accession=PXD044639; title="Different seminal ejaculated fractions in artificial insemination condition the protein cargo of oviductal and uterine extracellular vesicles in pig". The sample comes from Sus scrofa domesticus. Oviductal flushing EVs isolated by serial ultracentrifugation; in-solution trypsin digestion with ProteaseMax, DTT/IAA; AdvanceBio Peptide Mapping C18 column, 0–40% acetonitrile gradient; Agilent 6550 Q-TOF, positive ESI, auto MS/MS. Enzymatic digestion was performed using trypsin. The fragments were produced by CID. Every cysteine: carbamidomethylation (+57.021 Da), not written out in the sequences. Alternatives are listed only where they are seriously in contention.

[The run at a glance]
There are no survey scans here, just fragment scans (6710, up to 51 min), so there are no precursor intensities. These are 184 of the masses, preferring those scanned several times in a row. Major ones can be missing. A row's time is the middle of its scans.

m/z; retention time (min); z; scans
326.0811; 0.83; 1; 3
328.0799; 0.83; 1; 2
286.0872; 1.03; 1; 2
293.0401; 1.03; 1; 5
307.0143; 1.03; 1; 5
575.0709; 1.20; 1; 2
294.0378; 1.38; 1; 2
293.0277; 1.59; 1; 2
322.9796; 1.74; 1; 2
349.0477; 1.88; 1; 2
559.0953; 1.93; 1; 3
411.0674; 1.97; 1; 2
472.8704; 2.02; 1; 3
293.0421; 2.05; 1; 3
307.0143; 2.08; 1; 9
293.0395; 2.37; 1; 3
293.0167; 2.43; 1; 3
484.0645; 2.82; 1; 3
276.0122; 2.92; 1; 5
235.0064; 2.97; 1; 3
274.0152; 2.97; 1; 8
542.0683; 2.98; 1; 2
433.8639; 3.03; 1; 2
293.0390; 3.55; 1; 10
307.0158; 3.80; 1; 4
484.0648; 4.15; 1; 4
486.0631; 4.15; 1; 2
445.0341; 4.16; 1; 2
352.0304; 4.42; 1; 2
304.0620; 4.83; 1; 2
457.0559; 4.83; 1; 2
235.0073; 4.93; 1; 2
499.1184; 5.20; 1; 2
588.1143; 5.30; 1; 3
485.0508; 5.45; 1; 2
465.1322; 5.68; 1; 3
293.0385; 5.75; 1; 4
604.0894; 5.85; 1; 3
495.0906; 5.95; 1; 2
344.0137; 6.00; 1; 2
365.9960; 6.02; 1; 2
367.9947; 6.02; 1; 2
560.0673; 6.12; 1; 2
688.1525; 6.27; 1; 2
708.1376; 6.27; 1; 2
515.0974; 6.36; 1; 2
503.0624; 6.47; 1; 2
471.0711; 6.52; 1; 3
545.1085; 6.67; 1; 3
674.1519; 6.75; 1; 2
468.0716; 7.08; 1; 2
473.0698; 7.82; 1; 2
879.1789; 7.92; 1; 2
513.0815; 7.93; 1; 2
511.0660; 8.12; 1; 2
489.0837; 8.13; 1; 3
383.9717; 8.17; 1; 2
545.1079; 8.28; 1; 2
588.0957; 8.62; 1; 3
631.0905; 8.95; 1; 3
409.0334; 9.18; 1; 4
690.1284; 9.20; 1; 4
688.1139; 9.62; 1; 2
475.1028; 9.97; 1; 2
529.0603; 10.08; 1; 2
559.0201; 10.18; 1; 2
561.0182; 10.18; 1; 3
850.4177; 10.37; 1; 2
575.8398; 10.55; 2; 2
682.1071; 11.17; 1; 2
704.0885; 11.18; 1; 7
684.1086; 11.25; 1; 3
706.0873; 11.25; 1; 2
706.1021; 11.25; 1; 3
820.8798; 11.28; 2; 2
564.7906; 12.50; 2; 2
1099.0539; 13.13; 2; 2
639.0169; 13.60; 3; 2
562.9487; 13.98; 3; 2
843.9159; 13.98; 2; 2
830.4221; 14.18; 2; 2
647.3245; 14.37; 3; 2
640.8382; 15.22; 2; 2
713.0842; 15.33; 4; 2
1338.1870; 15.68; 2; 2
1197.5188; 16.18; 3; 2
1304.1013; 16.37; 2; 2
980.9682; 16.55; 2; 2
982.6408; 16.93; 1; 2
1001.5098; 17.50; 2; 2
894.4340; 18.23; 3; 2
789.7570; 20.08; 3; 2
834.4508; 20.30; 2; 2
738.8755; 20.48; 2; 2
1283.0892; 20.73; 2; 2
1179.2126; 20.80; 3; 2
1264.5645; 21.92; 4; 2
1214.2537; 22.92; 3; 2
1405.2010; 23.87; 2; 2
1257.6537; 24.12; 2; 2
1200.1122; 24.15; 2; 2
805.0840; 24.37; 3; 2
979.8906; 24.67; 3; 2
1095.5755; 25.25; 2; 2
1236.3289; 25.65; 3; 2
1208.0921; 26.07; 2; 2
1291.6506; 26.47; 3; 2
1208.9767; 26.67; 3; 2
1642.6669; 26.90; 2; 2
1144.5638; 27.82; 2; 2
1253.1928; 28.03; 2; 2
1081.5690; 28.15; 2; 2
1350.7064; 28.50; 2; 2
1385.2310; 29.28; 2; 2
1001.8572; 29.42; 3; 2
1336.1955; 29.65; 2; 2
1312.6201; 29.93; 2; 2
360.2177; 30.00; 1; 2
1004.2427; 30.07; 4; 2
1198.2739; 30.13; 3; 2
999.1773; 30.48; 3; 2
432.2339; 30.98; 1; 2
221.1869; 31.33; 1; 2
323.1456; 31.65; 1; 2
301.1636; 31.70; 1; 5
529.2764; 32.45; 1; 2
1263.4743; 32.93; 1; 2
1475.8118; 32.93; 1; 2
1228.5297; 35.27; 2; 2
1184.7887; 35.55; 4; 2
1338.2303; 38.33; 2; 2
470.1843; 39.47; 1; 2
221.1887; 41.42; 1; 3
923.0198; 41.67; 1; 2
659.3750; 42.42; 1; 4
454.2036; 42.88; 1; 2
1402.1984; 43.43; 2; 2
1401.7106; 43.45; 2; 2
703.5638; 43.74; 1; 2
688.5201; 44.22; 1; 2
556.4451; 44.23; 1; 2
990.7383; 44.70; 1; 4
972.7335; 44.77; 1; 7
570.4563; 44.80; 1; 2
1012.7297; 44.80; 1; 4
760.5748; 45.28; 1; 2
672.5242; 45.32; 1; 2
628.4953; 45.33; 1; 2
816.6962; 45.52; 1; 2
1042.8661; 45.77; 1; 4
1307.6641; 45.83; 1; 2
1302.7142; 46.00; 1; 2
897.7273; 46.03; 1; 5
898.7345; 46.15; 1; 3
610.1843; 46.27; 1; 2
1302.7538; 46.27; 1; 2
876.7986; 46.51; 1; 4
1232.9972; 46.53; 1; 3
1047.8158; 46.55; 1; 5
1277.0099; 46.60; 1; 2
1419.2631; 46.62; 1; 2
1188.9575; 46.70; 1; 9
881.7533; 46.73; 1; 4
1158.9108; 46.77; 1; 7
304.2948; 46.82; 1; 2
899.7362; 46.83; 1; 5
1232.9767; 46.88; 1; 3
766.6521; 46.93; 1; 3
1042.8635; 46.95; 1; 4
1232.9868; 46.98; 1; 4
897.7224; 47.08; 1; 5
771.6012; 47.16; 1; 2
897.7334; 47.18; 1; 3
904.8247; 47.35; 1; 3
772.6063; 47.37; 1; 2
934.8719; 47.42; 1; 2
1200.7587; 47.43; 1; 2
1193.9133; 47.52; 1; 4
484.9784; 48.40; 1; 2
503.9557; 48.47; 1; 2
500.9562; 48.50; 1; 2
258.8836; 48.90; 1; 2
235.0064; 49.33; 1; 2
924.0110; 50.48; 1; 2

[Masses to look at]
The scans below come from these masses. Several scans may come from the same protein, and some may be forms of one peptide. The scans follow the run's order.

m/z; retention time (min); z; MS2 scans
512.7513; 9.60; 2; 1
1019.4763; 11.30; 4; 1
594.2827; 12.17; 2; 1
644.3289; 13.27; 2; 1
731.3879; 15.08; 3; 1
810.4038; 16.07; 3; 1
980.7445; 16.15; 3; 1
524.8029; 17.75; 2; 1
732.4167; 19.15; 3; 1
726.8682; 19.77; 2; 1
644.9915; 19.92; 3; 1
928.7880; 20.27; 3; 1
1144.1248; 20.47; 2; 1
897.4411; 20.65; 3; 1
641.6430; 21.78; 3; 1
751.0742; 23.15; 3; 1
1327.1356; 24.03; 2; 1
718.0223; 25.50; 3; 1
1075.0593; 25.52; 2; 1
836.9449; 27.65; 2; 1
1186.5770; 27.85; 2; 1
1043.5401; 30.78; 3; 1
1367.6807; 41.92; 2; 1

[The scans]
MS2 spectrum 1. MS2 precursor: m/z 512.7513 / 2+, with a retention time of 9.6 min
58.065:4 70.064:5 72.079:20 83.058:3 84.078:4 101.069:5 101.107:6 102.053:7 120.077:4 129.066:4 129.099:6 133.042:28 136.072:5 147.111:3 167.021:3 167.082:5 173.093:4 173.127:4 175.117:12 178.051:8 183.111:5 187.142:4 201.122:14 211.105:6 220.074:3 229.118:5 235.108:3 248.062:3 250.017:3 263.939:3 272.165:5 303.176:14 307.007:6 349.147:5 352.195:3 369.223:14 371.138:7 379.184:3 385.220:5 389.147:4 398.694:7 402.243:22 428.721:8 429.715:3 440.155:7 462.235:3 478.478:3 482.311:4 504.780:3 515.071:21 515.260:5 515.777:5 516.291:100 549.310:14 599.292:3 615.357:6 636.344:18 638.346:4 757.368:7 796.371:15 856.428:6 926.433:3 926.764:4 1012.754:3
Peptide: EVCSFVQR 0.99
Identified fragments: Imm-V at 72.079, Imm-Q at 101.069, a1 at 102.053, Imm-C(cam) at 133.042, y1 at 175.117, a2 at 201.122, b2-H2O at 211.105, b2 at 229.118, y2 at 303.176, b3-H2O at 371.138, y3-NH3 at 385.220, b3 at 389.147, y6²⁺ at 398.694, y3 at 402.243, internal SFVQ at 462.235, y4 at 549.310, y5 at 636.344, y6 at 796.371

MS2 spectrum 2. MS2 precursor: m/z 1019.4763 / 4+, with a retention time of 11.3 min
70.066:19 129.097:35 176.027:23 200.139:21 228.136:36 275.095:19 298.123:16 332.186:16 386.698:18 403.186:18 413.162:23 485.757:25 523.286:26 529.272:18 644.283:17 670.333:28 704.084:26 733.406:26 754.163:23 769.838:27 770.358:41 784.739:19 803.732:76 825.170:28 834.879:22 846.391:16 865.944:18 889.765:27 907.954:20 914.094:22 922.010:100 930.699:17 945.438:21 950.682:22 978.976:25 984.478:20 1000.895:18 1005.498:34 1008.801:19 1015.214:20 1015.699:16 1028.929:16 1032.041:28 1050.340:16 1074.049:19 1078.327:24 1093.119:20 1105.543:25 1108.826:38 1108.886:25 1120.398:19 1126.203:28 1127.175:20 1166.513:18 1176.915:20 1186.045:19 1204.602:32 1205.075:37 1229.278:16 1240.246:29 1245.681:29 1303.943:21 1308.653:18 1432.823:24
Peptide: no confident match

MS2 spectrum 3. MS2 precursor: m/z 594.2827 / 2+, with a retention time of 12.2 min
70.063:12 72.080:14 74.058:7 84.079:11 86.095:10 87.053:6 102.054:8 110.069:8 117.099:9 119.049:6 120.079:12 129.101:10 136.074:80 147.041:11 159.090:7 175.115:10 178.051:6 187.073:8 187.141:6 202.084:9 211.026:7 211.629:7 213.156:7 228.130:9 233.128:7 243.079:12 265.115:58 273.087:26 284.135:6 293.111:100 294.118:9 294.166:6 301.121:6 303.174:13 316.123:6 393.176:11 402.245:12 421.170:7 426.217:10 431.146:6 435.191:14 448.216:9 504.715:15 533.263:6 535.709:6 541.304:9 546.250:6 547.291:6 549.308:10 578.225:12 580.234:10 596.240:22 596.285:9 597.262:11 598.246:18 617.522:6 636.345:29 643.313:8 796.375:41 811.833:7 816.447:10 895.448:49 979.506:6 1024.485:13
Against scan 1, the neutral mass is about 163.06 Da heavier. Shared peaks include that scan's y2, y3, y4, y5 and y6.
Peptide: YEVCSFVQR 0.99
Identified fragments: Imm-V at 72.080, Imm-E at 102.054, Imm-F at 120.079, Imm-Y at 136.074, a2 at 265.115, b2 at 293.111, y2 at 303.174, y3 at 402.245, y4 at 549.308, y5 at 636.345, y6 at 796.375, y7 at 895.448, y8 at 1024.485

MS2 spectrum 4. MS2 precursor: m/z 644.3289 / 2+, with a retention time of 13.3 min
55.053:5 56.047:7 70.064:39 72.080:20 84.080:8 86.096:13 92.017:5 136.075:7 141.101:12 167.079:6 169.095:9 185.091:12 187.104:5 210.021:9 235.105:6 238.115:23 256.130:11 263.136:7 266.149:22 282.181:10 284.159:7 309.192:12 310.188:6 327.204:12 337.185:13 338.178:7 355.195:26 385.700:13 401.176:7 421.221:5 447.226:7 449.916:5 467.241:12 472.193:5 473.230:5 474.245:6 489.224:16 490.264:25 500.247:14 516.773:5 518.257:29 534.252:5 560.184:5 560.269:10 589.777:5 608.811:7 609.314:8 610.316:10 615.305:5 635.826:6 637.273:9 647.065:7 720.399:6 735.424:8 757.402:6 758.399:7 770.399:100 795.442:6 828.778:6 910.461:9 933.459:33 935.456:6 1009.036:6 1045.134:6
Peptide: APSVYPLAPCGR 0.99
Identified fragments: Imm-P at 70.064, Imm-V at 72.080, Imm-L/I at 86.096, Imm-Y at 136.075, a2 at 141.101, b2 at 169.095, internal PS at 185.091, b3-H2O at 238.115, b3 at 256.130, internal VY at 263.136, internal PSV-H2O at 266.149, internal PLA at 282.181, internal PSV at 284.159, a4 at 327.204, b4-H2O at 337.185, b4 at 355.195, y7²⁺ at 385.700, internal PSVY at 447.226, y8²⁺ at 467.241, y4-NH3 at 472.193, y4 at 489.224, a5 at 490.264, b5-H2O at 500.247, y9²⁺ at 516.773, b5 at 518.257, y5 at 560.269, y11²⁺ at 608.811, y11²⁺ isotope at 609.314, b6 at 615.305, precursor-NH3²⁺ at 635.826, y7 at 770.399, y8 at 933.459

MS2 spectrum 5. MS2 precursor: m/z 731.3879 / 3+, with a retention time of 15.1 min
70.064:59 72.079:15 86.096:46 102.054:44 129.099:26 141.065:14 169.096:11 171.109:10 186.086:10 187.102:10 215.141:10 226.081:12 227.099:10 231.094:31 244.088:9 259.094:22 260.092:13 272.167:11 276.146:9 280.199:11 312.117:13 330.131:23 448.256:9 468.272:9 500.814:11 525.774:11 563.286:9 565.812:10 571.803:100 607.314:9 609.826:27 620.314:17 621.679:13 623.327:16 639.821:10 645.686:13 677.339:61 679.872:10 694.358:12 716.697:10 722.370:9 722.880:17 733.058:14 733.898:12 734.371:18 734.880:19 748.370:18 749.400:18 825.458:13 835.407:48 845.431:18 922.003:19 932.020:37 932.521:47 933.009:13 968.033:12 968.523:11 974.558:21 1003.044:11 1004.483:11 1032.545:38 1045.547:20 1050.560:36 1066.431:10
Peptide: EEAPSLRPVAPPISAGGYQPR 0.99
Identified fragments: Imm-P at 70.064, Imm-V at 72.079, Imm-L/I at 86.096, a1 at 102.054, internal AP at 169.096, internal AGG at 186.086, a2 at 231.094, b2 at 259.094, y2 at 272.167, b3-H2O at 312.117, b3 at 330.131, b10²⁺ at 525.774, y4 at 563.286, y11²⁺ at 571.803, y12²⁺ at 607.314, y5 at 620.314, y18³⁺ at 621.679, y6 at 677.339, b14²⁺ at 722.880, y7 at 748.370, b15-H2O²⁺ at 749.400, y8 at 835.407, y18²⁺ at 932.020, y18²⁺ isotope at 932.521, b10-H2O at 1032.545, y10 at 1045.547, b10 at 1050.560

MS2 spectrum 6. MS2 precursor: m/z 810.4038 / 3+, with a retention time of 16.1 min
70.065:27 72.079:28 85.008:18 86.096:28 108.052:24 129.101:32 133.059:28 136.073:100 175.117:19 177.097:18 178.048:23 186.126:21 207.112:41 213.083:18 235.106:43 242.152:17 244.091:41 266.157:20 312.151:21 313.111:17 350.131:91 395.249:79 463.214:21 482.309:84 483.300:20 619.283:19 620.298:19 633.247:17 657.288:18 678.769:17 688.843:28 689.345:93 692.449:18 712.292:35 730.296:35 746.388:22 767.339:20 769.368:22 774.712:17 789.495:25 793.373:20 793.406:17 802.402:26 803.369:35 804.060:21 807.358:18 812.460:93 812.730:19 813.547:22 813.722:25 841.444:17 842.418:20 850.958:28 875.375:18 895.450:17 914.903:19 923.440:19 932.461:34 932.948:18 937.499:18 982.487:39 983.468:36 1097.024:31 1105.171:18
Peptide: AEAAGDSQPPAVSEGADSPPLPPLR 0.60
Identified fragments: Imm-P at 70.065, Imm-V at 72.079, Imm-L/I at 86.096, y1 at 175.117, internal AGD at 244.091, y7²⁺ at 395.249, y4 at 482.309, y6 at 692.449, b8-H2O at 712.292, b8 at 730.296, y7 at 789.495, y16-NH3²⁺ at 793.406, y17-H2O²⁺ at 841.444

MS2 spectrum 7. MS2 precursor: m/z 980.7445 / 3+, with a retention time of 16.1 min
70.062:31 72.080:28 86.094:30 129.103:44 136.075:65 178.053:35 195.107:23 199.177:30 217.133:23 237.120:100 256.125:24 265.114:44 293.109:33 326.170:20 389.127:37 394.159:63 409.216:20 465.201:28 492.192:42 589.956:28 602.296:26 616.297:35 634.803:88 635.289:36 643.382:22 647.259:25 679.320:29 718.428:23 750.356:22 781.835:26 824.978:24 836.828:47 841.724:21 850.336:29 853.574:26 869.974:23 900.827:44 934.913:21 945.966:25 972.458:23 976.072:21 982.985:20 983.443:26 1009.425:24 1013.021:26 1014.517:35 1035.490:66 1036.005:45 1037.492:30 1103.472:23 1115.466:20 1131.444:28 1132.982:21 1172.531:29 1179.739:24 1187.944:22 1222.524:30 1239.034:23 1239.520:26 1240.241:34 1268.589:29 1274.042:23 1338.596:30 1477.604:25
Peptide: TYEATLEDCCAKDDPPACYATVFDK 0.90
Identified fragments: Imm-P at 70.062, Imm-V at 72.080, Imm-L/I at 86.094, y1-H2O at 129.103, Imm-Y at 136.075, a2 at 237.120, b2 at 265.114, b3 at 394.159, y3 at 409.216, b4 at 465.201, internal PACY at 492.192, y11²⁺ at 634.803, b6 at 679.320, b14²⁺ at 836.828, y17²⁺ at 1009.425, y19²⁺ at 1131.444, y11 at 1268.589, y22²⁺ at 1274.042

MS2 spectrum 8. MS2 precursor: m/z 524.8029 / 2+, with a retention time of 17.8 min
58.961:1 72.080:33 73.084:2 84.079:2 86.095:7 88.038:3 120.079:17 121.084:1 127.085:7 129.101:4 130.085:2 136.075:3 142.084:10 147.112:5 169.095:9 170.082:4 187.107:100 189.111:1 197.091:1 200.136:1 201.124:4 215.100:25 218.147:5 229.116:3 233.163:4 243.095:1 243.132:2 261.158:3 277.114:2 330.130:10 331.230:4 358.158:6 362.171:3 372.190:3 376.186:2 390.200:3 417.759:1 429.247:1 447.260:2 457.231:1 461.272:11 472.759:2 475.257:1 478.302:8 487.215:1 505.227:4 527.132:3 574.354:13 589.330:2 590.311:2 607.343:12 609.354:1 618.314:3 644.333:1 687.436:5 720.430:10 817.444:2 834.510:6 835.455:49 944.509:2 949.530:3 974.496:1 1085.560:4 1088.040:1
Peptide: VDFLIGSGLK 0.99
Identified fragments: Imm-V at 72.080, Imm-V isotope at 73.084, Imm-K-NH3 at 84.079, Imm-L/I at 86.095, Imm-D at 88.038, Imm-F at 120.079, Imm-F isotope at 121.084, y1-H2O at 129.101, y1-NH3 at 130.085, y1 at 147.112, a2 at 187.107, b2-H2O at 197.091, b2 at 215.100, internal FL-CO at 233.163, internal FL at 261.158, b3 at 362.171, internal DFL at 376.186, y8²⁺ at 417.759, a4 at 447.260, y5 at 461.272, b4 at 475.257, y6 at 574.354, y7 at 687.436, y8 at 834.510, y9 at 949.530

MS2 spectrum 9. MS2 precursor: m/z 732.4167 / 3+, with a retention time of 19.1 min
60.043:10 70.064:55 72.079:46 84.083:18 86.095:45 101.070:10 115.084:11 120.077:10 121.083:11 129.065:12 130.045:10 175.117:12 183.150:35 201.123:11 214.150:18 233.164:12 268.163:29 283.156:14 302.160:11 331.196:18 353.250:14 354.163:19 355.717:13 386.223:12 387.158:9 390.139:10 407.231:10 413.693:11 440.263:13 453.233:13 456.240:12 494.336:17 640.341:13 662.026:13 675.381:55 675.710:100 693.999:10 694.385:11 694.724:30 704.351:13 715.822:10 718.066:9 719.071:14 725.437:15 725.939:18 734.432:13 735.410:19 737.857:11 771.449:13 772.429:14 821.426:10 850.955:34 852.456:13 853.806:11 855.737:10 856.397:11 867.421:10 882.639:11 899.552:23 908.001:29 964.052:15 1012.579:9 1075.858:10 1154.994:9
Peptide: no reliable match

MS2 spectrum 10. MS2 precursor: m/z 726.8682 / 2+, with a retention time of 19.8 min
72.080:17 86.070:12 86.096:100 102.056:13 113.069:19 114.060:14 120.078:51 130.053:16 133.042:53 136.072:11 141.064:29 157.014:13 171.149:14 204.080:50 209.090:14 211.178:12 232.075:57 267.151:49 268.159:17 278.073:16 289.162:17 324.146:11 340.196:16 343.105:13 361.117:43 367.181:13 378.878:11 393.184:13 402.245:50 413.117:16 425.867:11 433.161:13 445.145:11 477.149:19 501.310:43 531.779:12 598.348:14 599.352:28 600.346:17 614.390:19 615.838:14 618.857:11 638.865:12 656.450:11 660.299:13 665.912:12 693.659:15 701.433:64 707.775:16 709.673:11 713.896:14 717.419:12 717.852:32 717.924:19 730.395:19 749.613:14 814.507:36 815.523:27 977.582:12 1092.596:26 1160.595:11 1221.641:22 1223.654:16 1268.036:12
Peptide: CAEDYLSLVLNR 0.99
Identified fragments: Imm-V at 72.080, Imm-L/I at 86.096, Imm-E at 102.056, a1 at 133.042, a2 at 204.080, b2 at 232.075, y2 at 289.162, b3-H2O at 343.105, b3 at 361.117, y3 at 402.245, y4 at 501.310, y5 at 614.390, y6 at 701.433, precursor-H2O²⁺ at 717.852, y7 at 814.507, y8 at 977.582, y9 at 1092.596, y10 at 1221.641

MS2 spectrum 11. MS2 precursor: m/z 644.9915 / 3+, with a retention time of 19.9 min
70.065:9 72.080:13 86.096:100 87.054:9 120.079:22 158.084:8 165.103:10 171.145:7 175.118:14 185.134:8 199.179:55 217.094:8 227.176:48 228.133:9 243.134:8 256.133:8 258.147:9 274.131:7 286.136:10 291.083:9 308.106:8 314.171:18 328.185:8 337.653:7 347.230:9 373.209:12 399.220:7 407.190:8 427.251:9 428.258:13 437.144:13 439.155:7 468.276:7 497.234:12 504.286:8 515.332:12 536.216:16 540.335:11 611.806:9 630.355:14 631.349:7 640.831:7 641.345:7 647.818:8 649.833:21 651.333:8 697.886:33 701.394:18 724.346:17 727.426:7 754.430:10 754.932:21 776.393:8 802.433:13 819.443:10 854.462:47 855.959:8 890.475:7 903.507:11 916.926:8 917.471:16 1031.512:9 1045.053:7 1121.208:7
Peptide: FCEVVPGLNDTADNLLR 0.99
Identified fragments: Imm-P at 70.065, Imm-V at 72.080, Imm-L/I at 86.096, Imm-N at 87.054, Imm-F at 120.079, y1 at 175.118, b2 at 308.106, internal EVV at 328.185, b3 at 437.144, internal PGLND at 497.234, y4 at 515.332, b4 at 536.216, y5 at 630.355, y12-H2O²⁺ at 640.831, y12²⁺ at 649.833, y6 at 701.394, y7 at 802.433, y8 at 917.471, y9 at 1031.512

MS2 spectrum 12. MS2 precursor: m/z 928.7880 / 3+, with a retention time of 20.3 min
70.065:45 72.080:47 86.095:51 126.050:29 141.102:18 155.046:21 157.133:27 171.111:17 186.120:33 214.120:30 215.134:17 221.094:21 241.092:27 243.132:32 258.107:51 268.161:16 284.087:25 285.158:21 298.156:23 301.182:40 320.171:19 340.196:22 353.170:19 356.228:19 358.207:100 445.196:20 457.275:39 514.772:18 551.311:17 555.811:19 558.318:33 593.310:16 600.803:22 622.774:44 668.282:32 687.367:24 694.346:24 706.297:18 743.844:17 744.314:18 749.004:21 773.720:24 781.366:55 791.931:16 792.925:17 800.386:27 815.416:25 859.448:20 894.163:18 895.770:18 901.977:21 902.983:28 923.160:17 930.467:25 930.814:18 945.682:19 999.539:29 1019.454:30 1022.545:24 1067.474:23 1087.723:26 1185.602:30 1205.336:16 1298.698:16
Peptide: HIDCAAIYGNELEIGEALQETVGPGK 0.90
Identified fragments: Imm-P at 70.065, Imm-V at 72.080, Imm-L/I at 86.095, internal GEA at 258.107, y3 at 301.182, y4-H2O at 340.196, y4 at 358.207, y5 at 457.275, y6 at 558.318, y12²⁺ at 593.310, b11²⁺ at 622.774, b6 at 668.282, y7 at 687.367, b13²⁺ at 743.844, b7 at 781.366, b14²⁺ at 800.386, y8 at 815.416, y10 at 999.539, y12 at 1185.602, y13 at 1298.698

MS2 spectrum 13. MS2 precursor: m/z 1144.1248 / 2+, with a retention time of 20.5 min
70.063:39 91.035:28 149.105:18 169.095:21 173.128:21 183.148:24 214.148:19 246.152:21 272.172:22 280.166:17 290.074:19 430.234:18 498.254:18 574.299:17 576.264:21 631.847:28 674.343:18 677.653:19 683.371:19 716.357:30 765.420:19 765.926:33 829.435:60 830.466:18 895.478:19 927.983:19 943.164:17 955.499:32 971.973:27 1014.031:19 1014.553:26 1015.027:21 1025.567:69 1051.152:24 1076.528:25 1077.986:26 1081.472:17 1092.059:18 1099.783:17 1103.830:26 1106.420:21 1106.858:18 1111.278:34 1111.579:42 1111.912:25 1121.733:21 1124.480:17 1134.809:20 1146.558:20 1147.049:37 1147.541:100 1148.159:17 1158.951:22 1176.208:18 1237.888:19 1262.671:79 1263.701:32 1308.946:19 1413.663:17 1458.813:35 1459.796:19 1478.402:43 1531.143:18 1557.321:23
Peptide: FIPLSEAAPVPPIPNEQQLAR 0.90
Identified fragments: Imm-P at 70.063, y2 at 246.152, internal PLSEA at 498.254, y10-H2O²⁺ at 574.299, y11²⁺ at 631.847, y14²⁺ at 765.420, y14²⁺ isotope at 765.926, b8 at 829.435, y8 at 955.499, y19²⁺ at 1014.031, b10 at 1025.567, y11 at 1262.671, y13 at 1458.813

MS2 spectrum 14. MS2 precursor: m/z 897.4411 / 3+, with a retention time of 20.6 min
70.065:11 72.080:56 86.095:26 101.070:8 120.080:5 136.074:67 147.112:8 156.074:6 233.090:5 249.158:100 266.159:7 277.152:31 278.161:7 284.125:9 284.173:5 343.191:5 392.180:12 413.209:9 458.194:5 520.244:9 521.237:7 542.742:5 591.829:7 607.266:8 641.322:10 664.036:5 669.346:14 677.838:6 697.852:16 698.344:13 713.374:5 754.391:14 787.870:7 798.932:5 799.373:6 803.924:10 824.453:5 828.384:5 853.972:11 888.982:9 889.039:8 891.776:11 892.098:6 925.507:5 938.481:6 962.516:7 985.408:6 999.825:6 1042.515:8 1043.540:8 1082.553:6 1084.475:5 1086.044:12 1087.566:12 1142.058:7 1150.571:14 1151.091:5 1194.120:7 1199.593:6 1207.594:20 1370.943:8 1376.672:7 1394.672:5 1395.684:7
Peptide: YLDQSCFAVVLGGPEETGQLLEHK 0.99
Identified fragments: Imm-P at 70.065, Imm-V at 72.080, Imm-L/I at 86.095, Imm-Q at 101.070, Imm-F at 120.080, Imm-Y at 136.074, y1 at 147.112, a2 at 249.158, y2-H2O at 266.159, b2 at 277.152, internal GPE at 284.125, y2 at 284.173, b3 at 392.180, y3 at 413.209, b4 at 520.244, b5 at 607.266, y12²⁺ at 669.346, y13²⁺ at 697.852, y14²⁺ at 754.391, y15²⁺ at 803.924, y7 at 824.453, y17²⁺ at 888.982, precursor-NH3³⁺ at 891.776, y8 at 925.507, y18²⁺ at 962.516, b8 at 985.408, y19²⁺ at 1042.515, b9 at 1084.475, y20²⁺ at 1086.044, y22²⁺ at 1207.594, y13-H2O at 1376.672, y13 at 1394.672, y13 isotope at 1395.684

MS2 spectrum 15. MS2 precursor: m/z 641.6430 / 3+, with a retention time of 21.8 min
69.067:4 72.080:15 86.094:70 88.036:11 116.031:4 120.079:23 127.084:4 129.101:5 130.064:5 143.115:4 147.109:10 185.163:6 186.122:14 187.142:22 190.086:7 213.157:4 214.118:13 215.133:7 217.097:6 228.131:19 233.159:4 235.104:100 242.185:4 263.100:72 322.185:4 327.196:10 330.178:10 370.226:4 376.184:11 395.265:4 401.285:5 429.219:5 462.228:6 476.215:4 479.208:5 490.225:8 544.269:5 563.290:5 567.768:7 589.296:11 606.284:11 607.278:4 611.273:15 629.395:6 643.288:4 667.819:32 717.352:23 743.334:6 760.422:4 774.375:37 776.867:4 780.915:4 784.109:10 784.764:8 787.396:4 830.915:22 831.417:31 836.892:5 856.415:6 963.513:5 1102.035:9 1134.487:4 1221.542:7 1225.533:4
Peptide: DFINVLSYDLHGSWEK 0.99
Identified fragments: Imm-V at 72.080, Imm-L/I at 86.094, Imm-F at 120.079, y1-H2O at 129.101, y1 at 147.109, internal VL-CO at 185.163, internal NV-CO at 186.122, internal VL at 213.157, internal NV at 214.118, internal IN at 228.131, a2 at 235.104, b2 at 263.100, b3 at 376.184, y3 at 462.228, internal LSYD at 479.208, b4 at 490.225, y9²⁺ at 567.768, b5 at 589.296, y5 at 606.284, y10²⁺ at 611.273, y11²⁺ at 667.819, y12²⁺ at 717.352, y6 at 743.334, y13²⁺ at 774.375, y14²⁺ at 830.915, y14²⁺ isotope at 831.417, y7 at 856.415, y10 at 1221.542

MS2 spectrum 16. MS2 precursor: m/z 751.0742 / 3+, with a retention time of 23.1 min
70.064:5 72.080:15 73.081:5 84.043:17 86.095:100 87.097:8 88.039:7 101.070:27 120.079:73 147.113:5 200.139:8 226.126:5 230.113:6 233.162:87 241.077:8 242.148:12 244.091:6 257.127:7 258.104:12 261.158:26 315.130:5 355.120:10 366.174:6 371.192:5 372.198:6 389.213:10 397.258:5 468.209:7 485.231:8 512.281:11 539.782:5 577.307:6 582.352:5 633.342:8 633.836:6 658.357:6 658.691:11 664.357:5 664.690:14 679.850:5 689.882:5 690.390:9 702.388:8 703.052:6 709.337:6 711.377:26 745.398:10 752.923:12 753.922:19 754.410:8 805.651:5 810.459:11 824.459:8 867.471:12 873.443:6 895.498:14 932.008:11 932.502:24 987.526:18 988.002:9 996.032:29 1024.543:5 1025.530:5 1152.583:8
Peptide: FLQENIQLLQEALAQDLHK 0.99
Identified fragments: Imm-E-H2O at 84.043, Imm-L/I at 86.095, Imm-L/I isotope at 87.097, Imm-D at 88.039, Imm-Q at 101.070, Imm-F at 120.079, y1 at 147.113, a2 at 233.162, internal LQ at 242.148, internal EN at 244.091, b2 at 261.158, internal AQD at 315.130, internal DLH at 366.174, internal LQE at 371.192, b3-NH3 at 372.198, b3 at 389.213, y3 at 397.258, internal LQEN at 485.231, y4 at 512.281, y11²⁺ at 633.342, y17³⁺ at 664.357, y12²⁺ at 689.882, y6 at 711.377, b6 at 745.398, y13²⁺ at 753.922, y14²⁺ at 810.459, y7 at 824.459, y15²⁺ at 867.471, b7 at 873.443, y8 at 895.498, y16²⁺ at 932.008, y16²⁺ isotope at 932.502, y17-NH3²⁺ at 987.526, y17²⁺ at 996.032, y9 at 1024.543, y10 at 1152.583

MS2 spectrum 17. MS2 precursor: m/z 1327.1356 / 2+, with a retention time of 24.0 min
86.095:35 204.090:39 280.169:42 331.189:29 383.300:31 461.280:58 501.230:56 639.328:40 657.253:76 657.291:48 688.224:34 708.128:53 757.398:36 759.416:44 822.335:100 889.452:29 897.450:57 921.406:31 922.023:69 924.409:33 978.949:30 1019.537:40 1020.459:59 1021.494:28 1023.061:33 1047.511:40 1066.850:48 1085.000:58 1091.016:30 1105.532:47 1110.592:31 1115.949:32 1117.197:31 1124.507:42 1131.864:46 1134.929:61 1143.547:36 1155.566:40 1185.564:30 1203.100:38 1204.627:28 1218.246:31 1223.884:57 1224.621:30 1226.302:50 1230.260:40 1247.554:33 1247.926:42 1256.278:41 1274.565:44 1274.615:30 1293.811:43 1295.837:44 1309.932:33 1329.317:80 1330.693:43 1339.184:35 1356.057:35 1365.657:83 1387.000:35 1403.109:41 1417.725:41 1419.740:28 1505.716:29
Peptide: [+42.0106]-MEAATEFVVESPDVVYSPEAIEAK 0.60
Identified fragments: Imm-L/I at 86.095, b6-H2O at 657.253, y7 at 757.398, b7 at 822.335, b8 at 921.406, b9 at 1020.459, y13 at 1417.725

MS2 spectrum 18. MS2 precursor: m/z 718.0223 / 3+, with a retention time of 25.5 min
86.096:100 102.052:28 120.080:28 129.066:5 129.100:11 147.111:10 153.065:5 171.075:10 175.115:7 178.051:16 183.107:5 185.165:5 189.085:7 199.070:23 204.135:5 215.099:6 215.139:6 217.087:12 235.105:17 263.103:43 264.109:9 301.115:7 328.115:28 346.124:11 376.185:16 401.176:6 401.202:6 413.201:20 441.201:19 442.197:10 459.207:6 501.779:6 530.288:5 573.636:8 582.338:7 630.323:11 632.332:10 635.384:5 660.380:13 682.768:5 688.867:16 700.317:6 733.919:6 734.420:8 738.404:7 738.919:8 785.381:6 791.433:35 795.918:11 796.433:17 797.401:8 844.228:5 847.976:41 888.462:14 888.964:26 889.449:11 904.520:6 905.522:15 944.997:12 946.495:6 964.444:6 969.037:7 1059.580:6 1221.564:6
Peptide: FDLGQDVIDFTGHALALYR isolated at M+1 0.60; FDLGQ[+0.9840]DVIDFTGHALALYR 0.20
Identified fragments (first sequence): Imm-L/I at 86.096, Imm-F at 120.080, a2 at 235.105, b2 at 263.103, internal GQD at 301.115, b3 at 376.185, y11²⁺ at 632.332, y5 at 635.384, y12²⁺ at 688.867, y13²⁺ at 738.404, y14²⁺ at 795.918, b8 at 888.462, y17²⁺ at 944.997

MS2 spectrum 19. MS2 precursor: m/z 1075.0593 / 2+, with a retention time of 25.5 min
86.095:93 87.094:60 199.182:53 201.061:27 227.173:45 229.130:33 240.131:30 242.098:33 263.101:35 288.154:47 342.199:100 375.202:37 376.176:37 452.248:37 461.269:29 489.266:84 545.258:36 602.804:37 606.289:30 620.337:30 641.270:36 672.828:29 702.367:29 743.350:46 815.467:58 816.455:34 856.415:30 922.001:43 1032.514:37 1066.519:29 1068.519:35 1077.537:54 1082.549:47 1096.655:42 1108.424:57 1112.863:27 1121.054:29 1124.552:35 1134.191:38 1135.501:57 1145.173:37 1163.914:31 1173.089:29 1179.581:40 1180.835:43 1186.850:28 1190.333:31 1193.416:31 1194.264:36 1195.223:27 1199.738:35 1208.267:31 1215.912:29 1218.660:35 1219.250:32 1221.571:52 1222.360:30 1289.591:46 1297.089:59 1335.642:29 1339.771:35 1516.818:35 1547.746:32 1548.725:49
Relative to scan 15, this peptide measures about 226.20 Da heavier. Recurring here: scan 15's y5, y6 and y7.
Peptide: LLDFINVLSYDLHGSWEK 0.99
Identified fragments: Imm-L/I at 86.095, a2 at 199.182, b2 at 227.173, b3 at 342.199, internal FIN at 375.202, b4 at 489.266, y5 at 606.289, y6 at 743.350, b7 at 815.467, y7 at 856.415, precursor-NH3²⁺ at 1066.519, y10 at 1221.571, y13 at 1547.746

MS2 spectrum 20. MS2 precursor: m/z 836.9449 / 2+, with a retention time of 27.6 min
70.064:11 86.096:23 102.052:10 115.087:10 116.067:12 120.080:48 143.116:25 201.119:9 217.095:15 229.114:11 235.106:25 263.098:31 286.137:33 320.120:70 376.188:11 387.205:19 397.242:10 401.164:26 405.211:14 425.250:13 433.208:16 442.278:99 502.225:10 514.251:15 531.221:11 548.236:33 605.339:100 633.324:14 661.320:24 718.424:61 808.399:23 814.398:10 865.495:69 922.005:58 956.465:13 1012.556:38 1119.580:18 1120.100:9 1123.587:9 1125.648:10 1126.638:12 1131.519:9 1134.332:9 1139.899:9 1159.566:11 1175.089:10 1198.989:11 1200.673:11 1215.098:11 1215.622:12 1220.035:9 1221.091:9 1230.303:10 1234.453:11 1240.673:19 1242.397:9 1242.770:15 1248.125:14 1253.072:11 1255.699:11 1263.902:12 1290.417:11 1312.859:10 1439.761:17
Peptide: FDGLDLFFLYPGLR 0.99
Identified fragments: Imm-P at 70.064, Imm-L/I at 86.096, Imm-F at 120.080, a2 at 235.106, b3 at 320.120, internal DLF at 376.188, internal DGLD at 401.164, a4 at 405.211, y4-NH3 at 425.250, b4 at 433.208, y4 at 442.278, b5 at 548.236, y5 at 605.339, a6 at 633.324, b6 at 661.320, y6 at 718.424, y7 at 865.495, y8 at 1012.556, y9 at 1125.648, y10 at 1240.673

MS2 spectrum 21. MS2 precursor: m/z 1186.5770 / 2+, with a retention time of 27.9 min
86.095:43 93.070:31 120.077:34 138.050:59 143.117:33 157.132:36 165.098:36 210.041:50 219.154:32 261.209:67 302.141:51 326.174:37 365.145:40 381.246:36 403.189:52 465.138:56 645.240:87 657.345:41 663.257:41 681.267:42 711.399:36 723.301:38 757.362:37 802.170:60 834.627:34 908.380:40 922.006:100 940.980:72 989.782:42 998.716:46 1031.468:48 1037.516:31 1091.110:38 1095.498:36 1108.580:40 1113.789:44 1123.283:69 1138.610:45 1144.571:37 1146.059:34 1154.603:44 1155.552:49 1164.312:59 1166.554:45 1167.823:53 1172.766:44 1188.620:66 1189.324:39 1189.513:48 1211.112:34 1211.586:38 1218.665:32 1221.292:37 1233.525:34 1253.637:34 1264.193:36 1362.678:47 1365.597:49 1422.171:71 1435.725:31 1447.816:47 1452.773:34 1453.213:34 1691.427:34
Peptide: GTFCGTGPFPLVYM[+15.9949]LNDLLLK 0.60
Identified fragments: Imm-L/I at 86.095, b7-H2O at 663.257, b7 at 681.267, y9 at 1138.610, precursor-CH4SO²⁺ at 1154.603, y12 at 1447.816

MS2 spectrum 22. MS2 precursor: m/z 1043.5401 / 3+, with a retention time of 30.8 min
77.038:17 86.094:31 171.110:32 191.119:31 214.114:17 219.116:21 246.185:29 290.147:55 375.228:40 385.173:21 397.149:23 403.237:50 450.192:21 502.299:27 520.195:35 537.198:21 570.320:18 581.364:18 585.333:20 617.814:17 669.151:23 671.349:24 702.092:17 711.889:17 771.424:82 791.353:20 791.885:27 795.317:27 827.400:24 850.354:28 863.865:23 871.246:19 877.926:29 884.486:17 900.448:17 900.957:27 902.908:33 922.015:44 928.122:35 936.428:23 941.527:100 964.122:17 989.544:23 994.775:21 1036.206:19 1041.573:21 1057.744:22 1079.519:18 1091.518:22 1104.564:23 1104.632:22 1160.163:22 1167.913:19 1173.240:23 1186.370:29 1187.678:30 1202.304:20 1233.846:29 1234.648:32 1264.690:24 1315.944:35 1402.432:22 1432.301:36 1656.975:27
Peptide: AFALVSQAYTSIVADDFAAFVGLPVEEAVK 0.90
Identified fragments: Imm-L/I at 86.094, a2 at 191.119, b2 at 219.116, y2 at 246.185, b3 at 290.147, b4 at 403.237, b5 at 502.299, y11-H2O²⁺ at 585.333, y7 at 771.424, y9 at 941.527, y11 at 1187.678, b12-H2O at 1234.648

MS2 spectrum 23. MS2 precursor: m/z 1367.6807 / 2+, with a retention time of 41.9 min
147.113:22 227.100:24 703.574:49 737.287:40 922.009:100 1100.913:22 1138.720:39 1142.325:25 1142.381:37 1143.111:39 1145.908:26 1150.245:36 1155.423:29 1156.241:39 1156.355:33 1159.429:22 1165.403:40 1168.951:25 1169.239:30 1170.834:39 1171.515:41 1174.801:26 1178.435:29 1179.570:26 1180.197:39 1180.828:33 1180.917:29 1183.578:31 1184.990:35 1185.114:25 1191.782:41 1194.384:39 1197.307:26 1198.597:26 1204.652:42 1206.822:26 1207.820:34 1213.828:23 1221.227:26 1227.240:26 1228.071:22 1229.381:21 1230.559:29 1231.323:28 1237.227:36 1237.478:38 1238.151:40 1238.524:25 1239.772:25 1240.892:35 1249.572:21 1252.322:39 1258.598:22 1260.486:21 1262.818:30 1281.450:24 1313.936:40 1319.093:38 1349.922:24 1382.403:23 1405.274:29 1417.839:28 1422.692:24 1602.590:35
Peptide: no confident match

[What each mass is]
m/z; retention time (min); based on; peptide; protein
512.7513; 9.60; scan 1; EVCSFVQR; OVGP1
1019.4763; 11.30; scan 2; unlabelled; -
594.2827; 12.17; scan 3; YEVCSFVQR; OVGP1
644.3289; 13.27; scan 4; APSVYPLAPCGR; IGHG
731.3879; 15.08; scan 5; EEAPSLRPVAPPISAGGYQPR; Fibrinogen beta chain (A0A8D0Z5X4)
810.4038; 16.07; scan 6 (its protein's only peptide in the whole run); AEAAGDSQPPAVSEGADSPPLPPLR (uncertain); VAT1, if the peptide is right (rests on one peptide)
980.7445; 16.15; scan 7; TYEATLEDCCAKDDPPACYATVFDK; a variant or close relative of ALB
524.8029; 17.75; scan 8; VDFLIGSGLK; ISYNA1
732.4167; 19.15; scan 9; unlabelled; -
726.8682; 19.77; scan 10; CAEDYLSLVLNR; ALB
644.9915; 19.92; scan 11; FCEVVPGLNDTADNLLR; ISYNA1
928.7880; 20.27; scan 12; HIDCAAIYGNELEIGEALQETVGPGK; AKR1A1
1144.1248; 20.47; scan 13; FIPLSEAAPVPPIPNEQQLAR; COP9 signalosome complex subunit 8 (A0A8D1RF58)
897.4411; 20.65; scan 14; YLDQSCFAVVLGGPEETGQLLEHK; Aldehyde dehydrogenase (A0A480J2W5)
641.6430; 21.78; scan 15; DFINVLSYDLHGSWEK; OVGP1
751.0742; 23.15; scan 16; FLQENIQLLQEALAQDLHK; a variant or close relative of Aldehyde dehydrogenase (A0A480J2W5)
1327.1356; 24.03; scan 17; [+42.0106]-MEAATEFVVESPDVVYSPEAIEAK (uncertain); ISYNA1, if the peptide is right
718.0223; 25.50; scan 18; FDLGQDVIDFTGHALALYR isolated at M+1 (uncertain); GDI1, if the peptide is right
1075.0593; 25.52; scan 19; LLDFINVLSYDLHGSWEK; OVGP1
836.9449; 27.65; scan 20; FDGLDLFFLYPGLR; OVGP1
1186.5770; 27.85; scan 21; GTFCGTGPFPLVYM[+15.9949]LNDLLLK (uncertain); OVGP1, if the peptide is right
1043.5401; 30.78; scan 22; AFALVSQAYTSIVADDFAAFVGLPVEEAVK; COP9 signalosome complex subunit 8 (A0A8D1RF58)
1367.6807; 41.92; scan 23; unlabelled; -

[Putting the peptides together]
- Scans 1, 3, 15, 19 and 20: 5 peptides of Oviduct-specific glycoprotein (OVGP1, Q28990). These scans cover residues 133-146, 204-221 and 300-308 of its 527 residues. Scan 21 may belong here too.
- Scans 7 and 10: 2 peptides of Albumin (ALB, P08835) or of its close relatives.
- Scans 8 and 11: 2 peptides of Inositol-3-phosphate synthase 1 (ISYNA1, A0A0B8RVT0). These scans cover residues 234-250 and 316-325 of its 556 residues. Scan 17 may belong here too.
- Scans 13 and 22: 2 peptides of COP9 signalosome complex subunit 8 (A0A8D1RF58). These scans cover residues 128-157 and 190-210 of its 220 residues.
- Scans 14 and 16: 2 peptides of Aldehyde dehydrogenase (A0A480J2W5) or of its close relatives.